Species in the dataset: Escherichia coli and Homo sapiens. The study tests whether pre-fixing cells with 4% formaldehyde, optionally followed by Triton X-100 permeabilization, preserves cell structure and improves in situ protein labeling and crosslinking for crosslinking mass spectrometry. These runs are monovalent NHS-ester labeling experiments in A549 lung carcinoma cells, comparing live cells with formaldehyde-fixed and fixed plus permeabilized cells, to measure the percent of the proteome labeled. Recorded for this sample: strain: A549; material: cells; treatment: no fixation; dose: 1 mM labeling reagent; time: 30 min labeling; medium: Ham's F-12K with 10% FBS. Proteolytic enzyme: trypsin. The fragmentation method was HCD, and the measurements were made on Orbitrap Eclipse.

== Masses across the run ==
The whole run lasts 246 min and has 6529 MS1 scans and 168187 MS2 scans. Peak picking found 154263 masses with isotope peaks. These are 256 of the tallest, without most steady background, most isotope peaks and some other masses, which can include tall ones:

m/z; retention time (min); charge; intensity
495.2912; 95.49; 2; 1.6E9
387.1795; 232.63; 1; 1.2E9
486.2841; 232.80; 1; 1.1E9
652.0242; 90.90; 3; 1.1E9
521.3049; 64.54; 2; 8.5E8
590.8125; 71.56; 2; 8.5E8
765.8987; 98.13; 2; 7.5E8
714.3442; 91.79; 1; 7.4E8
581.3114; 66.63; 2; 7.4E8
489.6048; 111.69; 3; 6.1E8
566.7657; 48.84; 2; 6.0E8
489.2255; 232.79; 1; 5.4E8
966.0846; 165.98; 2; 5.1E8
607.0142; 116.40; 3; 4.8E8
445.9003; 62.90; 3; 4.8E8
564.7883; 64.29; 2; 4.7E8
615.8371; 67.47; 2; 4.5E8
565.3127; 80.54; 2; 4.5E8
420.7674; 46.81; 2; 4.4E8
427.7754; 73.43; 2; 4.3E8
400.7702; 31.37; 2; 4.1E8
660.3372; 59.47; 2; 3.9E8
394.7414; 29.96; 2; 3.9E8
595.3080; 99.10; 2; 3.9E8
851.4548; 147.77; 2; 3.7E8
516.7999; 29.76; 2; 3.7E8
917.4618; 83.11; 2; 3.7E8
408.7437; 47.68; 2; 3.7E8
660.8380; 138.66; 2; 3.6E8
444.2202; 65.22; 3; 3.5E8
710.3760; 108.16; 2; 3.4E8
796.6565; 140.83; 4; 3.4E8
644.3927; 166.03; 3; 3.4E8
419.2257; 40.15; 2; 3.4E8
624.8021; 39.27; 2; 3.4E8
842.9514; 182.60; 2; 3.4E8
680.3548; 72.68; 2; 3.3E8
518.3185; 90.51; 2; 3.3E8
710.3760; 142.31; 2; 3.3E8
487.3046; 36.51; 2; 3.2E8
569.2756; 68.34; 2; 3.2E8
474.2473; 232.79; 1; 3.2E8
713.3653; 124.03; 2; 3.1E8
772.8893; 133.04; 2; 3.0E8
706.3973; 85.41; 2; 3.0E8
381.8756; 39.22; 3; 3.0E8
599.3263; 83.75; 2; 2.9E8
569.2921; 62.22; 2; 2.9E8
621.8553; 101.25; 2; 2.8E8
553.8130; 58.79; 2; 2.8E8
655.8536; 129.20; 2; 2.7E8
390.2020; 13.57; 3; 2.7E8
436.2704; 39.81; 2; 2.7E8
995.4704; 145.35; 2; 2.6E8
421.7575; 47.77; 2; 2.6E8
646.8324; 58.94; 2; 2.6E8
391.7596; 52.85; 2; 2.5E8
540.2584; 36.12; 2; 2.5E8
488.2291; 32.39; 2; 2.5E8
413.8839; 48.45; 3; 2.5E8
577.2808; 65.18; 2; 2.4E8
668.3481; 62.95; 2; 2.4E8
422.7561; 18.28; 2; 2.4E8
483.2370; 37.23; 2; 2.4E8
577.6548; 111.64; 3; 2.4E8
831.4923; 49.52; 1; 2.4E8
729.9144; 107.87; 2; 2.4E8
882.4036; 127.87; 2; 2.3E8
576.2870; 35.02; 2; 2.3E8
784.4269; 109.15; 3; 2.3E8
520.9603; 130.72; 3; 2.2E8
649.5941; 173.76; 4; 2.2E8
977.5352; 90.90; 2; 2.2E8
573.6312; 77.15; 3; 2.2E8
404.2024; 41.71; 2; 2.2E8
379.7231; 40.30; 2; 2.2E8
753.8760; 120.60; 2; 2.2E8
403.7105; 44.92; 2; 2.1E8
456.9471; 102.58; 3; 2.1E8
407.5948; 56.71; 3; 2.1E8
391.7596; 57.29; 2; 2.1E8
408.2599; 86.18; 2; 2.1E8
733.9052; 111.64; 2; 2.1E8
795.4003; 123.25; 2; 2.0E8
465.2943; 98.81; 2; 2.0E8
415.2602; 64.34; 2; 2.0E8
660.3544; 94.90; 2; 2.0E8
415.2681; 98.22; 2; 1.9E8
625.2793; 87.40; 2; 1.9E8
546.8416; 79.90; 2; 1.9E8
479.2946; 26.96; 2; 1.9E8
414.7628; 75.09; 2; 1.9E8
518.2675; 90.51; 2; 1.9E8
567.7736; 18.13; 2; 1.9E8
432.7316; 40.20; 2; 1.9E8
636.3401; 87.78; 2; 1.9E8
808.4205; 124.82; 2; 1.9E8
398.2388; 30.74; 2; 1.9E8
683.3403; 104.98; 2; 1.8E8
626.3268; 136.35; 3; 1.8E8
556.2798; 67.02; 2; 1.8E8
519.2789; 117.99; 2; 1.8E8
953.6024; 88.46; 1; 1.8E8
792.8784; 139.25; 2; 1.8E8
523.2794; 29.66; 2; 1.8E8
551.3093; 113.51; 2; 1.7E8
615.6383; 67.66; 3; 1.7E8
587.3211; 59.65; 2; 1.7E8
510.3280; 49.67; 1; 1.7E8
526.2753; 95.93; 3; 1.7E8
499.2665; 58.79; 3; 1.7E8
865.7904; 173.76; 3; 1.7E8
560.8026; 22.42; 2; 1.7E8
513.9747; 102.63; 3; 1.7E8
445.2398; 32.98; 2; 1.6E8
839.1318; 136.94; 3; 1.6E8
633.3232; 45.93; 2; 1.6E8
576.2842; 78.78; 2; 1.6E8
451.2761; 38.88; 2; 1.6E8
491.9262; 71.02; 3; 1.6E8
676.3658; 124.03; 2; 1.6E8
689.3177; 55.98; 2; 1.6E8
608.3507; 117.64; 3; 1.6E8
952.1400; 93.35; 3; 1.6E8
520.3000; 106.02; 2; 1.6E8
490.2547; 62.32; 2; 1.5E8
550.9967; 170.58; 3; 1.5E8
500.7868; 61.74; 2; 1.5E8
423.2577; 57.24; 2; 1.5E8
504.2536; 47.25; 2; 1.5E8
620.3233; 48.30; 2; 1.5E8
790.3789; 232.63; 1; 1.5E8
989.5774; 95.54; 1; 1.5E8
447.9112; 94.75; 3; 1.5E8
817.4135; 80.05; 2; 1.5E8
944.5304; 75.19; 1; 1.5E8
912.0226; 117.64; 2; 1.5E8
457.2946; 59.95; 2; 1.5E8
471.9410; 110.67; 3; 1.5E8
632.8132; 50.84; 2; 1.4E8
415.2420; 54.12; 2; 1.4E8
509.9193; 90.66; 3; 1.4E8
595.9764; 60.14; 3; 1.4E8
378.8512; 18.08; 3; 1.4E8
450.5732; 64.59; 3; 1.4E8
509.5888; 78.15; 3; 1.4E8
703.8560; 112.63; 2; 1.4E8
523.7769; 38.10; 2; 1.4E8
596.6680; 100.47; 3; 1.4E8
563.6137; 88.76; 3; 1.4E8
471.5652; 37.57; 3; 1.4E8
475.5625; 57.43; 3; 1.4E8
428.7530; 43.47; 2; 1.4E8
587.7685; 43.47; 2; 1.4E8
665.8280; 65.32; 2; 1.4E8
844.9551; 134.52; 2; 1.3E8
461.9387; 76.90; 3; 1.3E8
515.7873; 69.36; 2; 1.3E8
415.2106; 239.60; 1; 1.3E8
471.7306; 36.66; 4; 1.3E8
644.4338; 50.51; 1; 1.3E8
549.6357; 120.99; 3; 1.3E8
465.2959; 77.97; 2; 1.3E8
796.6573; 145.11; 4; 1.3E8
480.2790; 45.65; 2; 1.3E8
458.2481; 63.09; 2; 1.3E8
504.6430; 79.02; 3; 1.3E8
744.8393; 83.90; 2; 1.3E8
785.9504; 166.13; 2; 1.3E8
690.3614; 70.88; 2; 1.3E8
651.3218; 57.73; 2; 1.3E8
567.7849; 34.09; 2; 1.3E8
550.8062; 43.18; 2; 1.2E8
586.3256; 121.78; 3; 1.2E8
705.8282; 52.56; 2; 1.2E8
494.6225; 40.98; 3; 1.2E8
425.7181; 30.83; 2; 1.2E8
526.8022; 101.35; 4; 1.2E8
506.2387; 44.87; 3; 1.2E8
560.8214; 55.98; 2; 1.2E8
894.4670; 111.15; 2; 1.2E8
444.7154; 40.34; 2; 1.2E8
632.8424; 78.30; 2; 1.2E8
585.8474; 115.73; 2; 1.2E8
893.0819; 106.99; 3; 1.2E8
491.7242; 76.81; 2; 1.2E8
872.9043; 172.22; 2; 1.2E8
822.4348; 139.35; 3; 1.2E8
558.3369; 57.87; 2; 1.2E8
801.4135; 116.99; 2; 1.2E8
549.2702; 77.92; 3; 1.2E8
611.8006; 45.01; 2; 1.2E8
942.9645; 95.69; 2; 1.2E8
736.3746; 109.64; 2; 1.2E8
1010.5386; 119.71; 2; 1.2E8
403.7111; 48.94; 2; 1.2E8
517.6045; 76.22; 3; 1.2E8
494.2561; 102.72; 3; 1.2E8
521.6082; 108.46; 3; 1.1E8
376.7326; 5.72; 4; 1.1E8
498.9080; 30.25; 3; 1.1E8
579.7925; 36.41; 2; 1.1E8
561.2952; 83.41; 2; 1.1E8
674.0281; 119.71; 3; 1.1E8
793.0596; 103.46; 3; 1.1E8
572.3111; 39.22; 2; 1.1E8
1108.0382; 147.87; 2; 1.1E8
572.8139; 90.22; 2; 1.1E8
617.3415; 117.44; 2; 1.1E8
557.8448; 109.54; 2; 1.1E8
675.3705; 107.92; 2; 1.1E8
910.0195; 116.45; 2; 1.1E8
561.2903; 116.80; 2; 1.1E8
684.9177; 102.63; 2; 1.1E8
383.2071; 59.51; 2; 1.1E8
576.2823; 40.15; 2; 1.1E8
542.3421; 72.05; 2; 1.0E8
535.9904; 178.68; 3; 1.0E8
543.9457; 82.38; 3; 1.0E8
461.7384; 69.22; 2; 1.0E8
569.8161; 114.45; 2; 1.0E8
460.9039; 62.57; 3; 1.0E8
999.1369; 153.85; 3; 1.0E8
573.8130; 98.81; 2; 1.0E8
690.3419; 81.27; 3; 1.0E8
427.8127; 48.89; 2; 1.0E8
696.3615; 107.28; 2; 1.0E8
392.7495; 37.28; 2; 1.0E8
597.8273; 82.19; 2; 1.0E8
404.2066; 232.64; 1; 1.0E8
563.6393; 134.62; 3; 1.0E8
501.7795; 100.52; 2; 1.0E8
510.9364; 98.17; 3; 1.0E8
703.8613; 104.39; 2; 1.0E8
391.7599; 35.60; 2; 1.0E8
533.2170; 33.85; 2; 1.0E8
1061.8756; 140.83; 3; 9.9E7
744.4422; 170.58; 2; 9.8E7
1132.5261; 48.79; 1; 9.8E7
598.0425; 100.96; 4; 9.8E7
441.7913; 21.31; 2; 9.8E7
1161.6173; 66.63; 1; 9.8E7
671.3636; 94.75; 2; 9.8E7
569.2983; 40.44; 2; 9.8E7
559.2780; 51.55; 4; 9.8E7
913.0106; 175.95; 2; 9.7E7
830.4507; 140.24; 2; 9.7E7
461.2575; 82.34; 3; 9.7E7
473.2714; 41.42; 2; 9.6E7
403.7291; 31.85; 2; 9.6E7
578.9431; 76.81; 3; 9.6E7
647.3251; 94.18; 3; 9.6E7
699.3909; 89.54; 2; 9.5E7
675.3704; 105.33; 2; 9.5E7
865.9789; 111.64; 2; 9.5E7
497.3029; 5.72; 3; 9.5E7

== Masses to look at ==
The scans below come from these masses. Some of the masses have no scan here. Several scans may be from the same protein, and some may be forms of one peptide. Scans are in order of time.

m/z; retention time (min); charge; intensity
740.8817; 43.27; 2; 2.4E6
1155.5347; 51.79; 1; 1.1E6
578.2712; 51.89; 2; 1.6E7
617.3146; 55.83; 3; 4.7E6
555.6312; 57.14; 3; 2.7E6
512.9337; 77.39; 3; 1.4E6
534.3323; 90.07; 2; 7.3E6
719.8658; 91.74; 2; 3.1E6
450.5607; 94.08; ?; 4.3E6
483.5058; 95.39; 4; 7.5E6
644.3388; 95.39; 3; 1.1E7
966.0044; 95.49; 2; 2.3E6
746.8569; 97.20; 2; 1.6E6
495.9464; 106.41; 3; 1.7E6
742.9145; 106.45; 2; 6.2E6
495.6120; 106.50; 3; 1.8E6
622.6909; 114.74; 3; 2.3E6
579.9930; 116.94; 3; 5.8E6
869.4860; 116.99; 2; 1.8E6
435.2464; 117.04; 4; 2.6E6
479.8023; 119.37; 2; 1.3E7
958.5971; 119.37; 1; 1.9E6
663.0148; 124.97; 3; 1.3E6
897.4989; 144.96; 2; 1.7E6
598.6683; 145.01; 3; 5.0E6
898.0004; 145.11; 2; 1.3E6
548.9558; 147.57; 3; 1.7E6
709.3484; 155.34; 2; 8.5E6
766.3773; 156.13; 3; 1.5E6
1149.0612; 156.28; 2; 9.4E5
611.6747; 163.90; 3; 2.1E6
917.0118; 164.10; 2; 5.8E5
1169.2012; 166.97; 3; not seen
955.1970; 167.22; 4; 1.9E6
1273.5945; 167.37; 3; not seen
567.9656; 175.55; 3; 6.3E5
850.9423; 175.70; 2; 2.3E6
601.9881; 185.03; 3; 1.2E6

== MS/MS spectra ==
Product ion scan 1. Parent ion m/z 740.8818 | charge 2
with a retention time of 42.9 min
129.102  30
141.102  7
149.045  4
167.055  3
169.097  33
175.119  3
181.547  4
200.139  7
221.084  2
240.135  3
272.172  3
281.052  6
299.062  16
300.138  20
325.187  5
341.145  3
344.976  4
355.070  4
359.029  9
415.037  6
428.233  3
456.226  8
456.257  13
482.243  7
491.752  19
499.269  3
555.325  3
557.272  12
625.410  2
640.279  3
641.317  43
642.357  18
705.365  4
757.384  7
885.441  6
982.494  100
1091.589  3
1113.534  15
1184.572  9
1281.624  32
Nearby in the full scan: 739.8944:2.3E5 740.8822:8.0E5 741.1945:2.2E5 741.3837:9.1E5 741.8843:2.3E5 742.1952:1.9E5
Fragment annotation: y1 (175.119); y2 (272.172); y4 (456.257); y5 (555.325); y6 (642.357); y7 (757.384); y8 (885.441); y9 (982.494); y9 2+ (491.752); y10 (1113.534); y10 2+ (557.272); y11 (1184.572); y12 (1281.624); y12 2+ (641.317); y13 2+ (705.365); b2 (200.139); b5 (499.269); b5-NH3 (482.243); internal-PA-CO (141.102); internal-PA (169.097); internal-PAM (300.138); internal-PQD (341.145); internal-KPAM (428.233); internal-PAMPQD (640.279)
Proposed peptide: AKPAMPQDSVPSPR
Assignment confidence: 99%
Next best: none close

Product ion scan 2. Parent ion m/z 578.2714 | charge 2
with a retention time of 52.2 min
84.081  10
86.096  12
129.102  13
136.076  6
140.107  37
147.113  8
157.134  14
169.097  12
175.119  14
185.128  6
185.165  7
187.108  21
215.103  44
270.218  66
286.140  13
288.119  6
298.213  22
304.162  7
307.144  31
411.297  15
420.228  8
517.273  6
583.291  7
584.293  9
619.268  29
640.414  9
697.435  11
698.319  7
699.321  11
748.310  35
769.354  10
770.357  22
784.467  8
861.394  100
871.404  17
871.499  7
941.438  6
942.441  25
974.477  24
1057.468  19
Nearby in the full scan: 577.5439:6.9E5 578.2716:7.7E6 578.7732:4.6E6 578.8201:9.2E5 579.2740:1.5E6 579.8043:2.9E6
Fragment annotation: y1 (147.113); y2 (307.144); y3 (420.228); y4 (583.291); y5 (698.319); y6 (769.354); y8 (941.438); b2 (215.103); b3 (286.140); y1-H2O (129.102); a2 (187.108); internal-DAT (288.119); immonium K-NH3 (84.081); immonium L/I (86.096); immonium Y (136.076)
Proposed peptide: VDATADYIC[Carbamidomethyl]K
Assignment confidence: 99%
Next best: none close

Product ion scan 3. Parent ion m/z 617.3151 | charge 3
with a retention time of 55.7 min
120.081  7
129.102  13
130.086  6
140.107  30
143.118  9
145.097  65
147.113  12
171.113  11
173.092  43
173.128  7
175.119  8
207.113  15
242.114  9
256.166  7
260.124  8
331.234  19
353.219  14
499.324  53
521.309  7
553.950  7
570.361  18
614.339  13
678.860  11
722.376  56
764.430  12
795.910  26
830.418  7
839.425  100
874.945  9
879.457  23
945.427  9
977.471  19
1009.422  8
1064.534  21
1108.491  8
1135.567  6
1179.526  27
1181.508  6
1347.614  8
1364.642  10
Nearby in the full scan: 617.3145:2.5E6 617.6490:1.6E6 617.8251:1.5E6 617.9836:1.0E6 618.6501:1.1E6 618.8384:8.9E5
Fragment annotation: y1 (147.113); y2 (331.234); y4 (499.324); y5 (570.361); y11 2+ (614.339); y12 2+ (678.860); y13 2+ (722.376); y14 2+ (795.910); y15 2+ (839.425); y16 2+ (874.945); b2 (173.092); b3 (260.124); b11 (1181.508); y1-H2O (129.102); y1-NH3 (130.086); y15-H2O 2+ (830.418); b3-H2O (242.114); a2 (145.097); internal-VA-CO (143.118); internal-VA (171.113); internal-AK[Propionyl] (256.166); internal-PAK[Propionyl] (353.219); immonium F (120.081)
Proposed peptide: TASFSESRADEVAPAK[Propionyl]K
Assignment confidence: 90%
Next best: none close

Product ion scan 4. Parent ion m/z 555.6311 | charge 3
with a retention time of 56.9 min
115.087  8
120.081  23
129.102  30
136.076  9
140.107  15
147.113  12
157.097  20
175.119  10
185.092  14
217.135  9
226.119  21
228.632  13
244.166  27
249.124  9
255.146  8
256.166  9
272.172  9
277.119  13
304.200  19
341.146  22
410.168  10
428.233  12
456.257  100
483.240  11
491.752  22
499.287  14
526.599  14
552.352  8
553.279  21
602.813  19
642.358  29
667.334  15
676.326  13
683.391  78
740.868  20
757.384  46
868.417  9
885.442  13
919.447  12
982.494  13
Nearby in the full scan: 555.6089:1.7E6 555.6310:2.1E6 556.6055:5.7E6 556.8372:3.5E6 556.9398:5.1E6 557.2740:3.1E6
Relative to scan 1, this peptide measures about 184.12 Da heavier. Recurring here: that scan's y1, y2, y4, y6, y7, y8, y9 and y9 2+. Shifted by that mass: scan 1's b5 to 683.391 (b6 here).
Fragment annotation: y1 (175.119); y2 (272.172); y4 (456.257); y4 2+ (228.632); y6 (642.358); y7 (757.384); y8 (885.442); y9 (982.494); y9 2+ (491.752); b2 (256.166); b5 (552.352); b6 (683.391); y2-NH3 (255.146); y8-NH3 (868.417); y9-NH3 2+ (483.240); internal-PS-CO (157.097); internal-PS (185.092); internal-PQ (226.119); internal-PQD (341.146); internal-KPAM (428.233)
Proposed peptide: K[Propionyl]AKPAMPQDSVPSPR
Assignment confidence: 60%
Next best: KAK[Propionyl]PAMPQDSVPSPR [20%]; something unlisted [20%]
The fragments leave the site open.

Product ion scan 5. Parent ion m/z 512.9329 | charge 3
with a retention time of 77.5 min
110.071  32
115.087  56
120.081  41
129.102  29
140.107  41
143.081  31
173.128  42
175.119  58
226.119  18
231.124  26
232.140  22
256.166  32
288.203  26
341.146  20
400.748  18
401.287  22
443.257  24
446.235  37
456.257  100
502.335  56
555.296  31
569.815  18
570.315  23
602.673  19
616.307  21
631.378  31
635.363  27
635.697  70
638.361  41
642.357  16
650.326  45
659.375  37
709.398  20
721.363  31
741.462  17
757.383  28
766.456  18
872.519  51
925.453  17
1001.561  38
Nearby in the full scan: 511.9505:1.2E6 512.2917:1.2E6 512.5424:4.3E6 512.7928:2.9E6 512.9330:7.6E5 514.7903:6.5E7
Fragment annotation: y1 (175.119); y4 (456.257); y6 (642.357); y7 (757.383); b2 (256.166); b5 (555.296)
Proposed peptide: AK[Propionyl]PAMPQDSVPSPR
Assignment confidence: 40%
Next best: something unlisted [60%]

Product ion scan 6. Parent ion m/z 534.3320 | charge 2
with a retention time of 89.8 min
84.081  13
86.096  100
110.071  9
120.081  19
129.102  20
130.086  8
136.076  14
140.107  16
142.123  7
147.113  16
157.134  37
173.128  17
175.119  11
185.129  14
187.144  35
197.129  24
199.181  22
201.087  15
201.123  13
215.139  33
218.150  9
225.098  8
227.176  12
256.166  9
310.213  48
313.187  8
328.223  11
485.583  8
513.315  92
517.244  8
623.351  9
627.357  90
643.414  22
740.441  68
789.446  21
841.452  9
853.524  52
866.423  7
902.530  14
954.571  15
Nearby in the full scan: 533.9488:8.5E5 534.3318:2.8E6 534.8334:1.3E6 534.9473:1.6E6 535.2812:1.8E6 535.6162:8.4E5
Fragment annotation: y1 (175.119); y4 (513.315); y5 (627.357); y6 (740.441); y7 (853.524); y8 (954.571); b2 (215.139); b3 (328.223); b2-H2O (197.129); b3-H2O (310.213); a2 (187.144); internal-LL-CO (199.181); internal-LL (227.176); immonium L/I (86.096)
Proposed peptide: LTLLNPK[Propionyl]GR
Assignment confidence: 90%
Next best: none close

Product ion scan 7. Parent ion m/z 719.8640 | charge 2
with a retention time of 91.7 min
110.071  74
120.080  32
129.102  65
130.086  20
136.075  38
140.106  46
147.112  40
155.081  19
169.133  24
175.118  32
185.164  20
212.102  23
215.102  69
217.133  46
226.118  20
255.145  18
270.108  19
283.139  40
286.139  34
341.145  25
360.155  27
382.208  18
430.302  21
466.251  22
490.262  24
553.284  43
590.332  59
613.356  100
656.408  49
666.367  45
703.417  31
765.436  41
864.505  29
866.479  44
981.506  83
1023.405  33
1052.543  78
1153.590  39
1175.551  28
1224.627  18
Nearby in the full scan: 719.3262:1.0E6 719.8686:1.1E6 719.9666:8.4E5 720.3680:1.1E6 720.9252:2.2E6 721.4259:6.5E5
Compared with scan 2, this peptide measures about 283.19 Da heavier. The peaks in common include scan 2's b2, b3 and y1. Moved by the same mass: that scan's y2 to 590.332 (y4 here), y3 to 703.417 (y5 here), y4 to 866.479 (y6 here), y5 to 981.506 (y7 here), y6 to 1052.543 (y8 here).
Fragment annotation: y1 (147.112); y3 (430.302); y4 (590.332); y5 (703.417); y6 (866.479); y7 (981.506); y8 (1052.543); y9 (1153.590); y10 (1224.627); b2 (215.102); b3 (286.139); y1-H2O (129.102); y1-NH3 (130.086); immonium Y (136.075)
Proposed peptide: VDATADYIC[Carbamidomethyl]K[Propionyl]VK
Assignment confidence: 90%
Next best: none close

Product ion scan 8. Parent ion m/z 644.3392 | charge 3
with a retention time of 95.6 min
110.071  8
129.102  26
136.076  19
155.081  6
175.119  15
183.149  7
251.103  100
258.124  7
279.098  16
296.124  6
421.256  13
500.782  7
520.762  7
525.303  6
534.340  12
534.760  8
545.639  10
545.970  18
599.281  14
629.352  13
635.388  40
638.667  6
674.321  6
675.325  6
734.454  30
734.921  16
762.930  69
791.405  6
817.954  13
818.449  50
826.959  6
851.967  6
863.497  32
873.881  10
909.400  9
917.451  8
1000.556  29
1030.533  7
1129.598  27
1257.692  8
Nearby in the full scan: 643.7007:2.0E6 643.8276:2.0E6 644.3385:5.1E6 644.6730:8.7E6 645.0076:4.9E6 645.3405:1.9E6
Fragment annotation: y1 (175.119); y3 (421.256); y4 (534.340); y5 (635.388); y6 (734.454); y7 (863.497); y8 (1000.556); y8 2+ (500.782); y9 (1129.598); y10 (1257.692); y10 2+ (629.352); y13 2+ (762.930); y14 2+ (826.959); b2 (279.098); b9 2+ (534.760); b10 2+ (599.281); y14-H2O 2+ (817.954); y14-NH3 2+ (818.449); a2 (251.103); parent-NH3 3+ (638.667); internal-GP (155.081); immonium H (110.071); immonium Y (136.076)
Proposed peptide: DYQGPLKEHEVTIFVR
Assignment confidence: 99%
Next best: none close

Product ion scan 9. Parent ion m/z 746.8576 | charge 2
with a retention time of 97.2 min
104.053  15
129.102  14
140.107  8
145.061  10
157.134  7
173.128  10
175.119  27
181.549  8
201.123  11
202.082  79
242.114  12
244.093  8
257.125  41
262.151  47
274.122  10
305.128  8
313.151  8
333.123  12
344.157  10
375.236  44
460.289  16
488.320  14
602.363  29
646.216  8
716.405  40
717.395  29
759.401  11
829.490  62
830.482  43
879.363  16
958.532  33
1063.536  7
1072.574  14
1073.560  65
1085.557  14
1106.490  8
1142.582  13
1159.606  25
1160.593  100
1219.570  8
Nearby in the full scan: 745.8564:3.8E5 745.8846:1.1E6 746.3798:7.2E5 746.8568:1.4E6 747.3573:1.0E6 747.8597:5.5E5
Fragment annotation: y1 (175.119); y2 (262.151); y3 (375.236); y4 (488.320); y5 (602.363); y6 (716.405); y7 (829.490); y8 (958.532); y9 (1073.560); y10 (1160.593); b2 (145.061); b3 (202.082); b4 (333.123); y10-H2O (1142.582); b7-H2O (646.216); a4 (305.128); internal-IS-CO (173.128); internal-IS (201.123); immonium M (104.053)
Proposed peptide: SGGMSN[Deamidated]ELNNIISR
Assignment confidence: 98%
Next best: none close

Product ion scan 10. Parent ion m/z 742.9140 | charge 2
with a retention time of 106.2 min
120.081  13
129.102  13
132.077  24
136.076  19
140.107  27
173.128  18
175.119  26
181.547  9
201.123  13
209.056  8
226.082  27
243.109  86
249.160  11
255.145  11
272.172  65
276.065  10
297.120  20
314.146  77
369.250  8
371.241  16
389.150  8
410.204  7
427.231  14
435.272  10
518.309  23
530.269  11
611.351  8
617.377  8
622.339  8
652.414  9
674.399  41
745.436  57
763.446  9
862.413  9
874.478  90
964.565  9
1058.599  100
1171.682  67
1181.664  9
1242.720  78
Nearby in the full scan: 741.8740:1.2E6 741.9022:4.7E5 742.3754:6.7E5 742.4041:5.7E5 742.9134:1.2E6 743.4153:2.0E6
Fragment annotation: y1 (175.119); y2 (272.172); y3 (371.241); y4 (518.309); y5 (617.377); y6 (674.399); y7 (745.436); y8 (874.478); y9 (1058.599); y10 (1171.682); y11 (1242.720); b2 (243.109); b3 (314.146); b4 (427.231); b5 (611.351); y2-NH3 (255.145); b2-NH3 (226.082); b3-NH3 (297.120); b4-NH3 (410.204); internal-ALK[Propionyl] (369.250); immonium F (120.081)
Proposed peptide: NQALK[Propionyl]EAGVFVPR
Assignment confidence: 90%
Next best: none close

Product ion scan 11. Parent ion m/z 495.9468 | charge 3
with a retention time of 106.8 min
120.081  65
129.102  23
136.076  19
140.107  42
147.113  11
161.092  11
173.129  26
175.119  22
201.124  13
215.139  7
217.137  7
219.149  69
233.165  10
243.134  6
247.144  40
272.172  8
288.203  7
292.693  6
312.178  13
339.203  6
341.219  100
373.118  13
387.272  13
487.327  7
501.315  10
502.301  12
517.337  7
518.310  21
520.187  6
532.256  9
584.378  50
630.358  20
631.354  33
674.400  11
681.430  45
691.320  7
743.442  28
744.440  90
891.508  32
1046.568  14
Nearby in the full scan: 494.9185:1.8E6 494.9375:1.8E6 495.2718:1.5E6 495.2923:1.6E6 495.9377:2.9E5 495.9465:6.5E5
Fragment annotation: y1 (175.119); y2 (272.172); y4 (518.310); y6 (674.400); immonium F (120.081)
Proposed peptide: NQALK[Propionyl]EAGVFVPR picked at isotope +1
Assignment confidence: 40%
Next best: SIHEKVSKISETK [5%]; something unlisted [55%]
The evidence is split between these peptides.

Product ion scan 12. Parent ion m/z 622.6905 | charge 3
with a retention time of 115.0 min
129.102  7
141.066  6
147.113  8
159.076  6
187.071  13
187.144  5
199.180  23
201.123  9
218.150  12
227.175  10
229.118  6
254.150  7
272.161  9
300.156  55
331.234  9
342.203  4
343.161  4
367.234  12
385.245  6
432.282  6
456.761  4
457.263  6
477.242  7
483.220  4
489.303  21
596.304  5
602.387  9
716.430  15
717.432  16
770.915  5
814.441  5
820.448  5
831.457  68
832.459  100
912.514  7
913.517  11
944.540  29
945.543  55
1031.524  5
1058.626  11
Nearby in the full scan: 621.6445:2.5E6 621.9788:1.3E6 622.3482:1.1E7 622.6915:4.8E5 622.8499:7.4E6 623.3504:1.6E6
Fragment annotation: y1 (147.113); y2 (331.234); y13 2+ (770.915); y14 2+ (820.448); b2 (227.175); y1-H2O (129.102); a2 (199.180)
Proposed peptide: LLVGVDEKLNPEDIK[Propionyl]K
Assignment confidence: 35%
Next best: something unlisted [65%]

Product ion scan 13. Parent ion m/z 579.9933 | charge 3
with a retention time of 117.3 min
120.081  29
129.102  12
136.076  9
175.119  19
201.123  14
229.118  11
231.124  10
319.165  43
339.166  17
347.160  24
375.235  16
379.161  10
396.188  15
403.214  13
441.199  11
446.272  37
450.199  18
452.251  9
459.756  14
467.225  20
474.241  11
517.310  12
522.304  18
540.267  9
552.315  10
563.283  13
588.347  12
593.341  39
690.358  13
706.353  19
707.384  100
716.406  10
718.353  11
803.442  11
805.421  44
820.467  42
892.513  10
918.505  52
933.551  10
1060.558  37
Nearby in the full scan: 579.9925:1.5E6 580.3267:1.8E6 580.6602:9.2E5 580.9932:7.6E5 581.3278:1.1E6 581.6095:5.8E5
Fragment annotation: y1 (175.119); y3 (375.235); y4 (446.272); y5 (593.341); y6 (707.384); y7 (820.467); y8 (933.551); b6 (706.353); b7 (805.421); b7 2+ (403.214); b8 (918.505); b8 2+ (459.756); y6-NH3 (690.358); y7-NH3 (803.442); internal-SL (201.123); internal-EV (229.118); internal-PEVD (441.199); internal-PEVDV (540.267); immonium F (120.081)
Proposed peptide: KHPEVDVLINFASLR
Assignment confidence: 99%
Next best: none close

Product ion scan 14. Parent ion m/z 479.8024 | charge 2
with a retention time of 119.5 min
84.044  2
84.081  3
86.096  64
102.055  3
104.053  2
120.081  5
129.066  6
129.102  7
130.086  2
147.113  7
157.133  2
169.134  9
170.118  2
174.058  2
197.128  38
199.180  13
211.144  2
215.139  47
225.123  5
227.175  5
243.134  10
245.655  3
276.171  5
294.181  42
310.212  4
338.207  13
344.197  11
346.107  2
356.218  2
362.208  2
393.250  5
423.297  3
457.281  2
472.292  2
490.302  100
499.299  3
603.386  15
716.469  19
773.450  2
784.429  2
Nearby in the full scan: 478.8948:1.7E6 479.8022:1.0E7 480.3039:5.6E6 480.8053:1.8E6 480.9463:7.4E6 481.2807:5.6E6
Fragment annotation: y1 (147.113); y2 (294.181); y3 (393.250); y4 (490.302); y4 2+ (245.655); y5 (603.386); y6 (716.469); b2 (243.134); b3 (356.218); y1-H2O (129.102); y1-NH3 (130.086); y2-H2O (276.171); y4-H2O (472.292); b2-H2O (225.123); b3-H2O (338.207); a1 (102.055); a2 (215.139); internal-PV-CO (169.134); internal-PV (197.128); internal-IL-CO (199.180); internal-IP (211.144); internal-IL (227.175); internal-IPV (310.212); internal-PVF (344.197); internal-LIPV (423.297); internal-IPVF (457.281); immonium E-H2O (84.044); immonium K-NH3 (84.081); immonium L/I (86.096); immonium F (120.081)
Proposed peptide: EILIPVFK
Assignment confidence: 99%
Next best: none close

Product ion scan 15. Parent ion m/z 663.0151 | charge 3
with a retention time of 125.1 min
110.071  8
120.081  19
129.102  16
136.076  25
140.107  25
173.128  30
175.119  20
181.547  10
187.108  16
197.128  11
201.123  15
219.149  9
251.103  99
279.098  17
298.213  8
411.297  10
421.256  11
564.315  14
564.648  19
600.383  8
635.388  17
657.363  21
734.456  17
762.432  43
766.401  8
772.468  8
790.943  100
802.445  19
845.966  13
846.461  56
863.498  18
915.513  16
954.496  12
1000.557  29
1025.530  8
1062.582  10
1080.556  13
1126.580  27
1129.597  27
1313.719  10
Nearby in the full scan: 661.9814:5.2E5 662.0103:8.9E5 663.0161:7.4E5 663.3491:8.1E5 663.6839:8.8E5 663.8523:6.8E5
Against scan 8, the neutral mass is about 56.03 Da heavier. Shared peaks include scan 8's b2, y1, y3, y5, y6, y7, y8 and y9. Shifted by that mass, divided by the ion's charge: scan 8's y10 to 1313.719, y10 2+ to 657.363, y13 2+ to 790.943.
Fragment annotation: y1 (175.119); y3 (421.256); y5 (635.388); y6 (734.456); y7 (863.498); y8 (1000.557); y9 (1129.597); y10 (1313.719); y10 2+ (657.363); y12 2+ (762.432); y13 2+ (790.943); b2 (279.098); y14-H2O 2+ (845.966); a2 (251.103); internal-VT-CO (173.128); internal-VT (201.123); internal-LK[Propionyl] (298.213); internal-LK[Propionyl]EH (564.315); immonium H (110.071); immonium F (120.081); immonium Y (136.076)
Proposed peptide: DYQGPLK[Propionyl]EHEVTIFVR
Assignment confidence: 90%
Next best: none close

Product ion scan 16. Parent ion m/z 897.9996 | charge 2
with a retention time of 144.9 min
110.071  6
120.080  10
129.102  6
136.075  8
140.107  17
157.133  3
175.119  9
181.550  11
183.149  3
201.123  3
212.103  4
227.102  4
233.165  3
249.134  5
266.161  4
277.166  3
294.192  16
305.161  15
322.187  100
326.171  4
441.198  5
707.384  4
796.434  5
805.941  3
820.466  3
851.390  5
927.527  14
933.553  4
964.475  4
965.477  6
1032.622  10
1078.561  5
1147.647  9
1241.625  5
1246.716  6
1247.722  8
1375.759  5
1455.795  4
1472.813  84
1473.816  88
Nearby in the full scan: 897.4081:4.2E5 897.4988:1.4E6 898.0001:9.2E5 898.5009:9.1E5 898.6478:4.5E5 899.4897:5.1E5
Fragment annotation: y1 (175.119); y6 (707.384); y7 (820.466); y8 (933.553); y9 (1032.622); y10 (1147.647); y11 (1246.716); y12 (1375.759); y13 (1472.813); b2 (322.187); y13-NH3 (1455.795); y14-H2O 2+ (796.434); b2-NH3 (305.161); a1 (157.133); a2 (294.192); internal-SL (201.123); internal-PE (227.102); internal-PEV (326.171); internal-PEVD (441.198); immonium H (110.071); immonium F (120.080); y11 isotope (1247.722); y13 isotope (1473.816)
Proposed peptide: K[Propionyl]HPEVDVLINFASLR picked at isotope +1
Assignment confidence: 75%
Next best: something unlisted [25%]

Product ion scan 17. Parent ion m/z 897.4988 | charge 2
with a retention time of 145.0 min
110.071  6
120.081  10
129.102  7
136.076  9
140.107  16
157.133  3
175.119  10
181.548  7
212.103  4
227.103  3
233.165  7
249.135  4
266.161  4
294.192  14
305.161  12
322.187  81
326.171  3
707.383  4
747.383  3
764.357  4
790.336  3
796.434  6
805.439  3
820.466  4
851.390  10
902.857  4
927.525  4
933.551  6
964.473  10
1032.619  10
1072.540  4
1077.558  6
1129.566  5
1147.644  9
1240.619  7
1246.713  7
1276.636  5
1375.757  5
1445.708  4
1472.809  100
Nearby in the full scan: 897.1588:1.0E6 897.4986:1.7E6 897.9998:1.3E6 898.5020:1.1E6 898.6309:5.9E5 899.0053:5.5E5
Relative to scan 13, the neutral mass is about 56.02 Da heavier. The peaks in common include that scan's y1, y6, y7 and y8.
Fragment annotation: y1 (175.119); y6 (707.383); y7 (820.466); y8 (933.551); y9 (1032.619); y10 (1147.644); y11 (1246.713); y12 (1375.757); y13 (1472.809); y14 2+ (805.439); b2 (322.187); y14-H2O 2+ (796.434); b2-NH3 (305.161); a1 (157.133); a2 (294.192); internal-PE (227.103); internal-PEV (326.171); immonium H (110.071); immonium F (120.081)
Proposed peptide: K[Propionyl]HPEVDVLINFASLR
Assignment confidence: 90%
Next best: none close

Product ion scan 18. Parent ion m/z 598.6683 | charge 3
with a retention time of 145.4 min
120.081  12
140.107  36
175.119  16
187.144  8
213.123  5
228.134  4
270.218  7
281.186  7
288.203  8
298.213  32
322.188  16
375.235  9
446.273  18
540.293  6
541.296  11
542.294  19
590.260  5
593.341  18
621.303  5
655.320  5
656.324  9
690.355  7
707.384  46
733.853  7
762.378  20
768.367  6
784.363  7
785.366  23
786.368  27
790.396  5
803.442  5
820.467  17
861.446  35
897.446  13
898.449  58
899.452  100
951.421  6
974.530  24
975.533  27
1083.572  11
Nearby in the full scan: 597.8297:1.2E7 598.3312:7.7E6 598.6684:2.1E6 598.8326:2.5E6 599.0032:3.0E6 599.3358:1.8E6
The same neutral mass as scan 17, at another charge and at about the same time. The peaks in common include that scan's b2, y1, y6 and y7.
Fragment annotation: y1 (175.119); y2 (288.203); y3 (375.235); y4 (446.273); y5 (593.341); y6 (707.384); y7 (820.467); b2 (322.188); b6 (762.378); b7 (861.446); b8 (974.530); y6-NH3 (690.355); y7-NH3 (803.442); immonium F (120.081); b8 isotope (975.533)
Proposed peptide: K[Propionyl]HPEVDVLINFASLR
Assignment confidence: 85%
Next best: something unlisted [15%]

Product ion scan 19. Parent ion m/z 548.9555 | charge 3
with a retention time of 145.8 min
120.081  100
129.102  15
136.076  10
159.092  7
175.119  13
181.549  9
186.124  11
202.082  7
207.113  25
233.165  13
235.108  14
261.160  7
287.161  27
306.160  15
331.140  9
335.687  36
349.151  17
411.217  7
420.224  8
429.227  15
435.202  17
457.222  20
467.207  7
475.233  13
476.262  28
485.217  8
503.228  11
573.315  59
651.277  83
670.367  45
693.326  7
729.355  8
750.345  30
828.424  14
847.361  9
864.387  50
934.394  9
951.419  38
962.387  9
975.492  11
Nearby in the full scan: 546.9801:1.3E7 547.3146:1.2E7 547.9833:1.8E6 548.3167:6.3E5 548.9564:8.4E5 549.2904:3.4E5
Fragment annotation: y1 (175.119); y4 (476.262); y5 (573.315); y5 2+ (287.161); y6 (670.367); y6 2+ (335.687); b7 (828.424); b8 (975.492); immonium F (120.081); immonium W (159.092)
Proposed peptide: VKWGDIEFPPPFGR
Assignment confidence: 90%
Next best: none close

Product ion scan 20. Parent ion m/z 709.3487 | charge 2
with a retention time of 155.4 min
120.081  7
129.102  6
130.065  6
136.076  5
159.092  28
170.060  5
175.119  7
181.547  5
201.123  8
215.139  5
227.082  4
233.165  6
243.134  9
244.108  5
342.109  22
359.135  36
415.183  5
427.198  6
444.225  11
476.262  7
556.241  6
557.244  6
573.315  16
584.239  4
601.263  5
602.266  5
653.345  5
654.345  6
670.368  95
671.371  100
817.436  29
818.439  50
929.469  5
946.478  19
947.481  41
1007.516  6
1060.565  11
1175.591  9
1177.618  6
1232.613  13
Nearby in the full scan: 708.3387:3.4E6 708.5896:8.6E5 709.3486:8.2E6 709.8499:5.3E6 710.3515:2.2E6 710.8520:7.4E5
Relative to scan 19, the neutral mass is about 227.16 Da lighter. Shared peaks include that scan's y1, y4, y5 and y6. Moved by the same mass: that scan's b7 to 601.263 (b5 here).
Fragment annotation: y1 (175.119); y4 (476.262); y5 (573.315); y6 (670.368); y7 (817.436); y8 (946.478); b2 (244.108); b3 (359.135); b5 (601.263); y6-NH3 (653.345); internal-IE-CO (215.139); internal-IE (243.134); internal-GDIE (415.183); immonium F (120.081); immonium W (159.092)
Proposed peptide: WGDIEFPPPFGR
Assignment confidence: 99%
Next best: none close

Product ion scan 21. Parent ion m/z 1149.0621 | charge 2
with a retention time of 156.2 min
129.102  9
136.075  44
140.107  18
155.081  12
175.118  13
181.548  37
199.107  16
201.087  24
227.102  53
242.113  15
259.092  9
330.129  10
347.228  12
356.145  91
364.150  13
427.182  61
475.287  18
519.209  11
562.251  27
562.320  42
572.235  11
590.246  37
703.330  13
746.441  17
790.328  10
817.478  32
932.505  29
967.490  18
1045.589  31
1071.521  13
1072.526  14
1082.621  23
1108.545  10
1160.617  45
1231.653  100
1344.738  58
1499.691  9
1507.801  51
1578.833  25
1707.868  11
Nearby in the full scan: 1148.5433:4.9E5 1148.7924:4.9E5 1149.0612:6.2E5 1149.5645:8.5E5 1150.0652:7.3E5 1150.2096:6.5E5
Fragment annotation: y3 (347.228); y5 (475.287); y6 (562.320); y7 (746.441); y8 (817.478); y9 (932.505); y10 (1045.589); y11 (1160.617); y12 (1231.653); y13 (1344.738); y14 (1507.801); y15 (1578.833); y16 (1707.868); y18 2+ (967.490); b2 (201.087); b3 (364.150); b5 (590.246); b7 (790.328); y1-H2O (129.102); b5-H2O (572.235); a5 (562.251); internal-PE-CO (199.107); internal-PE (227.102); internal-EE (259.092); internal-EEA (330.129); internal-PEE (356.145); internal-PEEA (427.182); internal-YPEE (519.209); internal-PEEAYI (703.330); immonium Y (136.075)
Proposed peptide: EAYPEEAYIADLDAK[Propionyl]SGASLK
Assignment confidence: 90%
Next best: none close

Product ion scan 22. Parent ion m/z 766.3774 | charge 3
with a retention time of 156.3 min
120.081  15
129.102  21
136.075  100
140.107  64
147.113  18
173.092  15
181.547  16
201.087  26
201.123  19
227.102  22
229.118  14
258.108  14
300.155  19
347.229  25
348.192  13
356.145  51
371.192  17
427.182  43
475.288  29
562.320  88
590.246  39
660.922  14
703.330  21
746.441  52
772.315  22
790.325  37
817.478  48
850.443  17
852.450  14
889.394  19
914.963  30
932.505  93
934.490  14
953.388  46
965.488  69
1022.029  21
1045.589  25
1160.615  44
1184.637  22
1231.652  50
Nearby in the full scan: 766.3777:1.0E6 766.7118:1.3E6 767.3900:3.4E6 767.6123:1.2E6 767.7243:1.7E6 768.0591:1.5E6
Same neutral mass as scan 21, at another charge and at about the same time. Shared peaks include scan 21's y5, y6, y7, y8, y9, y10, y11 and y12.
Fragment annotation: y1 (147.113); y3 (347.229); y5 (475.288); y6 (562.320); y7 (746.441); y8 (817.478); y9 (932.505); y10 (1045.589); y11 (1160.615); y12 (1231.652); b2 (201.087); b5 (590.246); b7 (790.325); b8 (953.388); y1-H2O (129.102); y4-NH3 2+ (201.123); b7-H2O (772.315); a2 (173.092); internal-PE (227.102); internal-DL (229.118); internal-IAD (300.155); internal-AYI (348.192); internal-PEE (356.145); internal-DAK[Propionyl] (371.192); internal-PEEA (427.182); internal-PEEAYI (703.330); immonium Y (136.075)
Proposed peptide: EAYPEEAYIADLDAK[Propionyl]SGASLK
Assignment confidence: 90%
Next best: none close

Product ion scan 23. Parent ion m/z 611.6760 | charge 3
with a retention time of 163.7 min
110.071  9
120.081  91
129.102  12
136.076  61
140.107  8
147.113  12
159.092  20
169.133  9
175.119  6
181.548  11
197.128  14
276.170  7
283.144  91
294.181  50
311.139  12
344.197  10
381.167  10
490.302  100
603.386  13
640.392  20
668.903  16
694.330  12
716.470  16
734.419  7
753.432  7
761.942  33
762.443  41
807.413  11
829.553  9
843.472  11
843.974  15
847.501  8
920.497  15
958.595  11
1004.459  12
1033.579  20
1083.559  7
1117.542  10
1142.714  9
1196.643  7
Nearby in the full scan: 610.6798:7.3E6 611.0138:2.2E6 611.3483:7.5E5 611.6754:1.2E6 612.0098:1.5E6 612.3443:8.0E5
Relative to scan 14, the neutral mass is about 874.42 Da heavier. The peaks in common include that scan's y1, y2, y4, y5 and y6. Shifted by that mass: scan 14's b2 to 1117.542 (b8 here).
Fragment annotation: y1 (147.113); y2 (294.181); y3 2+ (197.128); y4 (490.302); y5 (603.386); y6 (716.470); y7 (829.553); y8 (958.595); y9 (1142.714); y10 2+ (640.392); y11 2+ (668.903); y12 2+ (761.942); y13 2+ (843.472); b2 (311.139); b7 (1004.459); b8 (1117.542); y1-H2O (129.102); y2-H2O (276.170); y12-NH3 2+ (753.432); a2 (283.144); internal-PVF (344.197); internal-WGH (381.167); immonium H (110.071); immonium F (120.081); immonium Y (136.076); immonium W (159.092); y12 2+ isotope (762.443); y13 2+ isotope (843.974)
Proposed peptide: FYWGHK[Propionyl]EILIPVFK
Assignment confidence: 90%
Next best: none close

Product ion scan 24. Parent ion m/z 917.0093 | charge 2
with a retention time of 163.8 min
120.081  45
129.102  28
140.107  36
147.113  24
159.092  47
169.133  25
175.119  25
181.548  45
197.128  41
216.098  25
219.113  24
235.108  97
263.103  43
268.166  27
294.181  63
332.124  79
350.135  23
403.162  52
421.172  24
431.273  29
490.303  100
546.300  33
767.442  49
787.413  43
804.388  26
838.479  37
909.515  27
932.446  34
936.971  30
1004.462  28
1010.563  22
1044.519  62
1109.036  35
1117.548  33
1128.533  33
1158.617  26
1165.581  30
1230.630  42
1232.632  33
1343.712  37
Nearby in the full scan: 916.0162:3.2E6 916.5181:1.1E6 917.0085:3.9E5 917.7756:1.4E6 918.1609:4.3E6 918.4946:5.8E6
Fragment annotation: y1 (147.113); y2 (294.181); y4 (490.303); b7 (1004.462); b8 (1117.548); b9 (1230.630); b10 (1343.712); y1-H2O (129.102); immonium F (120.081); immonium W (159.092)
Proposed peptide: FYWGHK[Propionyl]EILIPVFK
Assignment confidence: 30%
Next best: something unlisted [70%]

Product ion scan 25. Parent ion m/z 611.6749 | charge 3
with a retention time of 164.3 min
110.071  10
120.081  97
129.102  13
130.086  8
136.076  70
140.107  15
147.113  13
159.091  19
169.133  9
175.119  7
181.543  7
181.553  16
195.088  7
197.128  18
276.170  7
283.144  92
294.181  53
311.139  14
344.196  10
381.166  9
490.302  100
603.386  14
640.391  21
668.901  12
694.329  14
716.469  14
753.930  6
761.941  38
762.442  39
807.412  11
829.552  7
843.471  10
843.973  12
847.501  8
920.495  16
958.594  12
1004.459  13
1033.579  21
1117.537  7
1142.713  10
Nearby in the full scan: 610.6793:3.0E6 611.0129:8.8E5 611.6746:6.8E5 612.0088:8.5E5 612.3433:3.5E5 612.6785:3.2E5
The same precursor as scan 23. The peaks in common include that scan's y6, y7, y8, y9, y10 2+, y11 2+, y12 2+ and y13 2+.
Fragment annotation: y1 (147.113); y2 (294.181); y3 2+ (197.128); y4 (490.302); y5 (603.386); y6 (716.469); y7 (829.552); y8 (958.594); y9 (1142.713); y10 2+ (640.391); y11 2+ (668.901); y12 2+ (761.941); y13 2+ (843.471); b2 (311.139); b7 (1004.459); b8 (1117.537); y1-H2O (129.102); y1-NH3 (130.086); y2-H2O (276.170); a2 (283.144); internal-GH (195.088); internal-PVF (344.196); internal-WGH (381.166); immonium H (110.071); immonium F (120.081); immonium Y (136.076); immonium W (159.091); y12 2+ isotope (762.442); y13 2+ isotope (843.973)
Proposed peptide: FYWGHK[Propionyl]EILIPVFK
Assignment confidence: 90%
Next best: none close

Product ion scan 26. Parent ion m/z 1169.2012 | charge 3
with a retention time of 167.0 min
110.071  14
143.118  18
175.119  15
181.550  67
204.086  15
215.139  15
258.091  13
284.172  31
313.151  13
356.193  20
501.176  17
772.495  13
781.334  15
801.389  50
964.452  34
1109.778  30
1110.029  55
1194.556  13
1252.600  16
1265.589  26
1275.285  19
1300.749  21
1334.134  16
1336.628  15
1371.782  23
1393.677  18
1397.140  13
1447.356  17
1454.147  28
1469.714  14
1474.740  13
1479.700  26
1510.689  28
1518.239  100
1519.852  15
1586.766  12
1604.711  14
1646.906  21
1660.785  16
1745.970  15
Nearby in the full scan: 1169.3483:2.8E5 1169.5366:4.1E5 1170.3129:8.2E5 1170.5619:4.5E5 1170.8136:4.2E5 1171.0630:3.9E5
Fragment annotation: y2 (284.172); y7 (801.389); y8 (964.452); y10 (1194.556); y11 (1265.589); y12 (1336.628); b4 (356.193); a2 (143.118); immonium H (110.071)
Proposed peptide: AVQGMLDFDYVC[Carbamidomethyl]SRDEPSVAAMVYPFTGDHK
Assignment confidence: 60%
Next best: something unlisted [40%]

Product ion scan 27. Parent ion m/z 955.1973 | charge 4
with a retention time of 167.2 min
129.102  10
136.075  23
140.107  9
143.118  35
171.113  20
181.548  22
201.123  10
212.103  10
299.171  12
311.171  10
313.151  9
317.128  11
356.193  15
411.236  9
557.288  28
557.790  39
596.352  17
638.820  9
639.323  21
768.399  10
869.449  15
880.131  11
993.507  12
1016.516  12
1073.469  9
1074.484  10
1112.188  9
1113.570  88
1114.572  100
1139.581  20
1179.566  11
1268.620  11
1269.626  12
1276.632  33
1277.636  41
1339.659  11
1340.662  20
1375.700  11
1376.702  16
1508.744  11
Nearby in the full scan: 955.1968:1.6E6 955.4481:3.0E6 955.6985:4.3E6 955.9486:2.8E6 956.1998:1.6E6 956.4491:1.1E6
Fragment annotation: y4 (596.352); y6 (768.399); y7 (869.449); y8 (1016.516); y9 (1113.570); y9 2+ (557.288); y10 (1276.632); y10 2+ (638.820); y11 (1375.700); b2 (171.113); b3 (299.171); b4 (356.193); y1-H2O (129.102); a2 (143.118); internal-QGM (317.128); immonium Y (136.075); y9 isotope (1114.572); y10 isotope (1277.636); y11 isotope (1376.702)
Proposed peptide: AVQGMLDFDYVC[Carbamidomethyl]SRDEPSVAAMVYPFTGDHK[Propionyl]QK
Assignment confidence: 40%
Next best: something unlisted [60%]

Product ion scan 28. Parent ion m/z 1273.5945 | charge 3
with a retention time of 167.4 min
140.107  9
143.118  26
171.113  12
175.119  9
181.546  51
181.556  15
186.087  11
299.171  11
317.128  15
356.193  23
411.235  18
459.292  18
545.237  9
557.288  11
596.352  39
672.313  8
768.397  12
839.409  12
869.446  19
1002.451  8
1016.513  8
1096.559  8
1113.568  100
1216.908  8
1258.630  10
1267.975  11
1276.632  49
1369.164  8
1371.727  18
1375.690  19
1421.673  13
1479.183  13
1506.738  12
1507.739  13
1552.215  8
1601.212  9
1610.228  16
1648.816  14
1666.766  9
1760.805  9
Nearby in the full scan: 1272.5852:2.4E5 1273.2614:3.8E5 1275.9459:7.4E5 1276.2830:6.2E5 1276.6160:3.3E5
Fragment annotation: y3 (459.292); y4 (596.352); y6 (768.397); y7 (869.446); y8 (1016.513); y9 (1113.568); y9 2+ (557.288); y10 (1276.632); y11 (1375.690); y12 (1506.738); y14 (1648.816); y26 2+ (1552.215); b2 (171.113); b3 (299.171); b4 (356.193); y10-H2O (1258.630); y27-NH3 2+ (1601.212); a2 (143.118); internal-QG (186.087); internal-QGM (317.128); y12 isotope (1507.739)
Proposed peptide: AVQGMLDFDYVC[Carbamidomethyl]SRDEPSVAAMVYPFTGDHK[Propionyl]QK picked at isotope +1
Assignment confidence: 40%
Next best: something unlisted [60%]

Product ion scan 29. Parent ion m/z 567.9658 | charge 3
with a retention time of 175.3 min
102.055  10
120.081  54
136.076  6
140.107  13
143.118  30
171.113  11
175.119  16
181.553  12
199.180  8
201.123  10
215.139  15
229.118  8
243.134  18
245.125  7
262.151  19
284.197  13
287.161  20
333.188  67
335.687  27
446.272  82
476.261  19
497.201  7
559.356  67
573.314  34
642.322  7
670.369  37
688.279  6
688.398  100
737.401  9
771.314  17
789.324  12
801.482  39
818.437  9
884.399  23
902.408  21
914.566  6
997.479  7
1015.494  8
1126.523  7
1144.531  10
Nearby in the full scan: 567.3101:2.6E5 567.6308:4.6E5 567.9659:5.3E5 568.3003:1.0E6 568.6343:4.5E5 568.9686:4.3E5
Fragment annotation: y1 (175.119); y4 (476.261); y5 (573.314); y5 2+ (287.161); y6 (670.369); y6 2+ (335.687); b2 (284.197); b5 (642.322); b6-H2O (737.401); immonium E (102.055); immonium F (120.081)
Proposed peptide: VK[Propionyl]WGDIEFPPPFGR picked at isotope +1
Assignment confidence: 40%
Next best: something unlisted [60%]

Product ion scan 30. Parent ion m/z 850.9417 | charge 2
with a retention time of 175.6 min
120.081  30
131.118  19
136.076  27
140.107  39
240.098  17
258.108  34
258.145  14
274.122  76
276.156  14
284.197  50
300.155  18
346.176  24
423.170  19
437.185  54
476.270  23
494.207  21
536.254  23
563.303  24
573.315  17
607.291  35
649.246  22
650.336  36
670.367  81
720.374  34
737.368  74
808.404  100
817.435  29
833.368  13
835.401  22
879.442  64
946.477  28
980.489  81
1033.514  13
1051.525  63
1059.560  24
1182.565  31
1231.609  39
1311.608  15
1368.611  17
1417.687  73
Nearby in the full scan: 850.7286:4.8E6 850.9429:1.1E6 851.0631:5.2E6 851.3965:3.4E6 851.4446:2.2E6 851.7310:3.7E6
Compared with scan 20, this peptide measures about 283.19 Da heavier. Recurring here: that scan's y5, y6, y7 and y8.
Fragment annotation: y5 (573.315); y6 (670.367); y7 (817.435); y8 (946.477); y9 (1059.560); y11 (1231.609); y12 (1417.687); b2 (284.197); immonium F (120.081)
Proposed peptide: VK[Propionyl]WGDIEFPPPFGR
Assignment confidence: 90%
Next best: none close

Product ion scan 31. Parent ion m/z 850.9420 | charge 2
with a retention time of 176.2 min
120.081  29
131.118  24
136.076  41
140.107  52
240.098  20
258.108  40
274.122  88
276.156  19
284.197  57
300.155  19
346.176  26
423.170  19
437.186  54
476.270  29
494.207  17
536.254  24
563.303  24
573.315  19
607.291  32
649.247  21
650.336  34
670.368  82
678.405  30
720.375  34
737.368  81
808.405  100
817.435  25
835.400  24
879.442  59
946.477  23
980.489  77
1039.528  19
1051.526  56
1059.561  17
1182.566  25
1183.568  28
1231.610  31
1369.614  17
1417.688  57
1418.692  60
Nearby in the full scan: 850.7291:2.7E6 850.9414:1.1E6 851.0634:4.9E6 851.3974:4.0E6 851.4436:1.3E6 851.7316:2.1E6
Same precursor as scan 30. Shared peaks include that scan's b2, y5, y6, y7, y8, y9, y11 and y12.
Fragment annotation: y5 (573.315); y6 (670.368); y7 (817.435); y8 (946.477); y9 (1059.561); y11 (1231.610); y12 (1417.688); b2 (284.197); immonium F (120.081); y12 isotope (1418.692)
Proposed peptide: VK[Propionyl]WGDIEFPPPFGR
Assignment confidence: 90%
Next best: none close

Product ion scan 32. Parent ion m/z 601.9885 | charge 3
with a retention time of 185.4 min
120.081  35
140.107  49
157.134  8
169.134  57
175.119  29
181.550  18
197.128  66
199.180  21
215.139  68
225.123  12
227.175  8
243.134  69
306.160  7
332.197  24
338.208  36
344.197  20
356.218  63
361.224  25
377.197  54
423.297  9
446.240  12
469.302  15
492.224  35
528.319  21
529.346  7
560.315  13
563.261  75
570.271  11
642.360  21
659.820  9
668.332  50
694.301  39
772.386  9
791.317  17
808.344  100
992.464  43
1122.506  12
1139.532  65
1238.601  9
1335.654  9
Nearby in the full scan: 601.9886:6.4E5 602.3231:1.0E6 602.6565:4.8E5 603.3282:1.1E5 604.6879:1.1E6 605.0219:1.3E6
Relative to scan 14, this peptide measures about 845.35 Da heavier. Recurring here: that scan's b2 and b3. Shifted by that mass, divided by the ion's charge: that scan's y1 to 992.464 (y8 here), y2 to 1139.532 (y9 here), y3 to 1238.601 (y10 here), y4 to 1335.654 (y11 here), y4 2+ to 668.332 (y11 2+ here).
Fragment annotation: y1 (175.119); y2 (306.160); y3 (377.197); y4 (492.224); y5 (563.261); y6 (694.301); y7 (808.344); y8 (992.464); y9 (1139.532); y9 2+ (570.271); y10 (1238.601); y11 (1335.654); y11 2+ (668.332); b2 (243.134); b3 (356.218); b4 (469.302); y7-NH3 (791.317); y9-NH3 (1122.506); y11-NH3 2+ (659.820); b2-H2O (225.123); b3-H2O (338.208); a2 (215.139); internal-PV-CO (169.134); internal-PV (197.128); internal-IL-CO (199.180); internal-IL (227.175); internal-FK[Propionyl] (332.197); internal-PVF (344.197); internal-LIPV (423.297); internal-FK[Propionyl]N (446.240); internal-PVFK[Propionyl] (528.319); internal-PVFK[Propionyl]N (642.360); immonium F (120.081)
Proposed peptide: EILIPVFK[Propionyl]NMADAMR
Assignment confidence: 90%
Next best: none close

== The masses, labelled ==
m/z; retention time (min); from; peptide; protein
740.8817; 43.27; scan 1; AKPAMPQDSVPSPR; ACLY
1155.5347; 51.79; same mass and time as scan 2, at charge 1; VDATADYIC[Carbamidomethyl]K; ACLY
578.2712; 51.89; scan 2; VDATADYIC[Carbamidomethyl]K; ACLY
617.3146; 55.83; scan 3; TASFSESRADEVAPAK[Propionyl]K; ACLY
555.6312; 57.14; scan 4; K[Propionyl]AKPAMPQDSVPSPR (site uncertain); ACLY
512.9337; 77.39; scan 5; AK[Propionyl]PAMPQDSVPSPR (only a guess); ACLY, if the peptide is right
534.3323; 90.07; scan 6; LTLLNPK[Propionyl]GR; ACLY
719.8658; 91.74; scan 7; VDATADYIC[Carbamidomethyl]K[Propionyl]VK; ACLY
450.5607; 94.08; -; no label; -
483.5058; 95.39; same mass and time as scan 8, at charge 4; DYQGPLKEHEVTIFVR; ACLY
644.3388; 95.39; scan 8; DYQGPLKEHEVTIFVR; ACLY
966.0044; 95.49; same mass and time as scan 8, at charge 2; DYQGPLKEHEVTIFVR; ACLY
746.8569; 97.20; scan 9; SGGMSN[Deamidated]ELNNIISR; ACLY
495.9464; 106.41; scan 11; NQALK[Propionyl]EAGVFVPR picked at isotope +1 (only a guess); ACLY, if the peptide is right
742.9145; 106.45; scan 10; NQALK[Propionyl]EAGVFVPR; ACLY
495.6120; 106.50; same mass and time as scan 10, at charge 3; NQALK[Propionyl]EAGVFVPR; ACLY
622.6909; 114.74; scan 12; LLVGVDEKLNPEDIK[Propionyl]K (only a guess); ACLY, if the peptide is right
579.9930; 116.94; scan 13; KHPEVDVLINFASLR; ACLY
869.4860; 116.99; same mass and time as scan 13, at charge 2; KHPEVDVLINFASLR; ACLY
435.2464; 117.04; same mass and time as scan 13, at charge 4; KHPEVDVLINFASLR; ACLY
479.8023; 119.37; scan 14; EILIPVFK; ACLY
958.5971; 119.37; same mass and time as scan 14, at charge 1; EILIPVFK; ACLY
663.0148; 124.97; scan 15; DYQGPLK[Propionyl]EHEVTIFVR; ACLY
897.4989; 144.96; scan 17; K[Propionyl]HPEVDVLINFASLR; ACLY
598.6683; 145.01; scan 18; K[Propionyl]HPEVDVLINFASLR; ACLY
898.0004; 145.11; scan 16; K[Propionyl]HPEVDVLINFASLR picked at isotope +1 (uncertain); ACLY, if the peptide is right
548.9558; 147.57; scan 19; VKWGDIEFPPPFGR; ACLY
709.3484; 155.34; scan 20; WGDIEFPPPFGR; ACLY
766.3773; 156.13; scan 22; EAYPEEAYIADLDAK[Propionyl]SGASLK; ACLY
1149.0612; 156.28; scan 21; EAYPEEAYIADLDAK[Propionyl]SGASLK; ACLY
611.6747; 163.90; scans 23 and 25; FYWGHK[Propionyl]EILIPVFK; ACLY
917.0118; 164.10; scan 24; FYWGHK[Propionyl]EILIPVFK (only a guess); ACLY, if the peptide is right
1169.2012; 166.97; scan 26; AVQGMLDFDYVC[Carbamidomethyl]SRDEPSVAAMVYPFTGDHK (uncertain); ACLY, if the peptide is right
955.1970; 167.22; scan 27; AVQGMLDFDYVC[Carbamidomethyl]SRDEPSVAAMVYPFTGDHK[Propionyl]QK (only a guess); ACLY, if the peptide is right
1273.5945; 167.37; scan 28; AVQGMLDFDYVC[Carbamidomethyl]SRDEPSVAAMVYPFTGDHK[Propionyl]QK picked at isotope +1 (only a guess); ACLY, if the peptide is right
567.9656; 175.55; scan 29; VK[Propionyl]WGDIEFPPPFGR picked at isotope +1 (only a guess); ACLY, if the peptide is right
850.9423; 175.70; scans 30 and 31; VK[Propionyl]WGDIEFPPPFGR; ACLY
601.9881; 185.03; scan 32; EILIPVFK[Propionyl]NMADAMR; ACLY

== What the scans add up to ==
- Scans 1, 2, 3, 4, 6, 7, 8, 9, 10, 13, 14, 15, 17, 18, 19, 20, 21, 22, 23, 25, 30, 31 and 32: 16 peptides of ATP-citrate synthase (ACLY, P53396). These scans cover residues 221-274, 363-378, 453-483, 541-576, 663-676 and 776-788 of its 1101 residues. Scans 5, 11, 12, 16, 24, 26, 27, 28 and 29 may belong here too.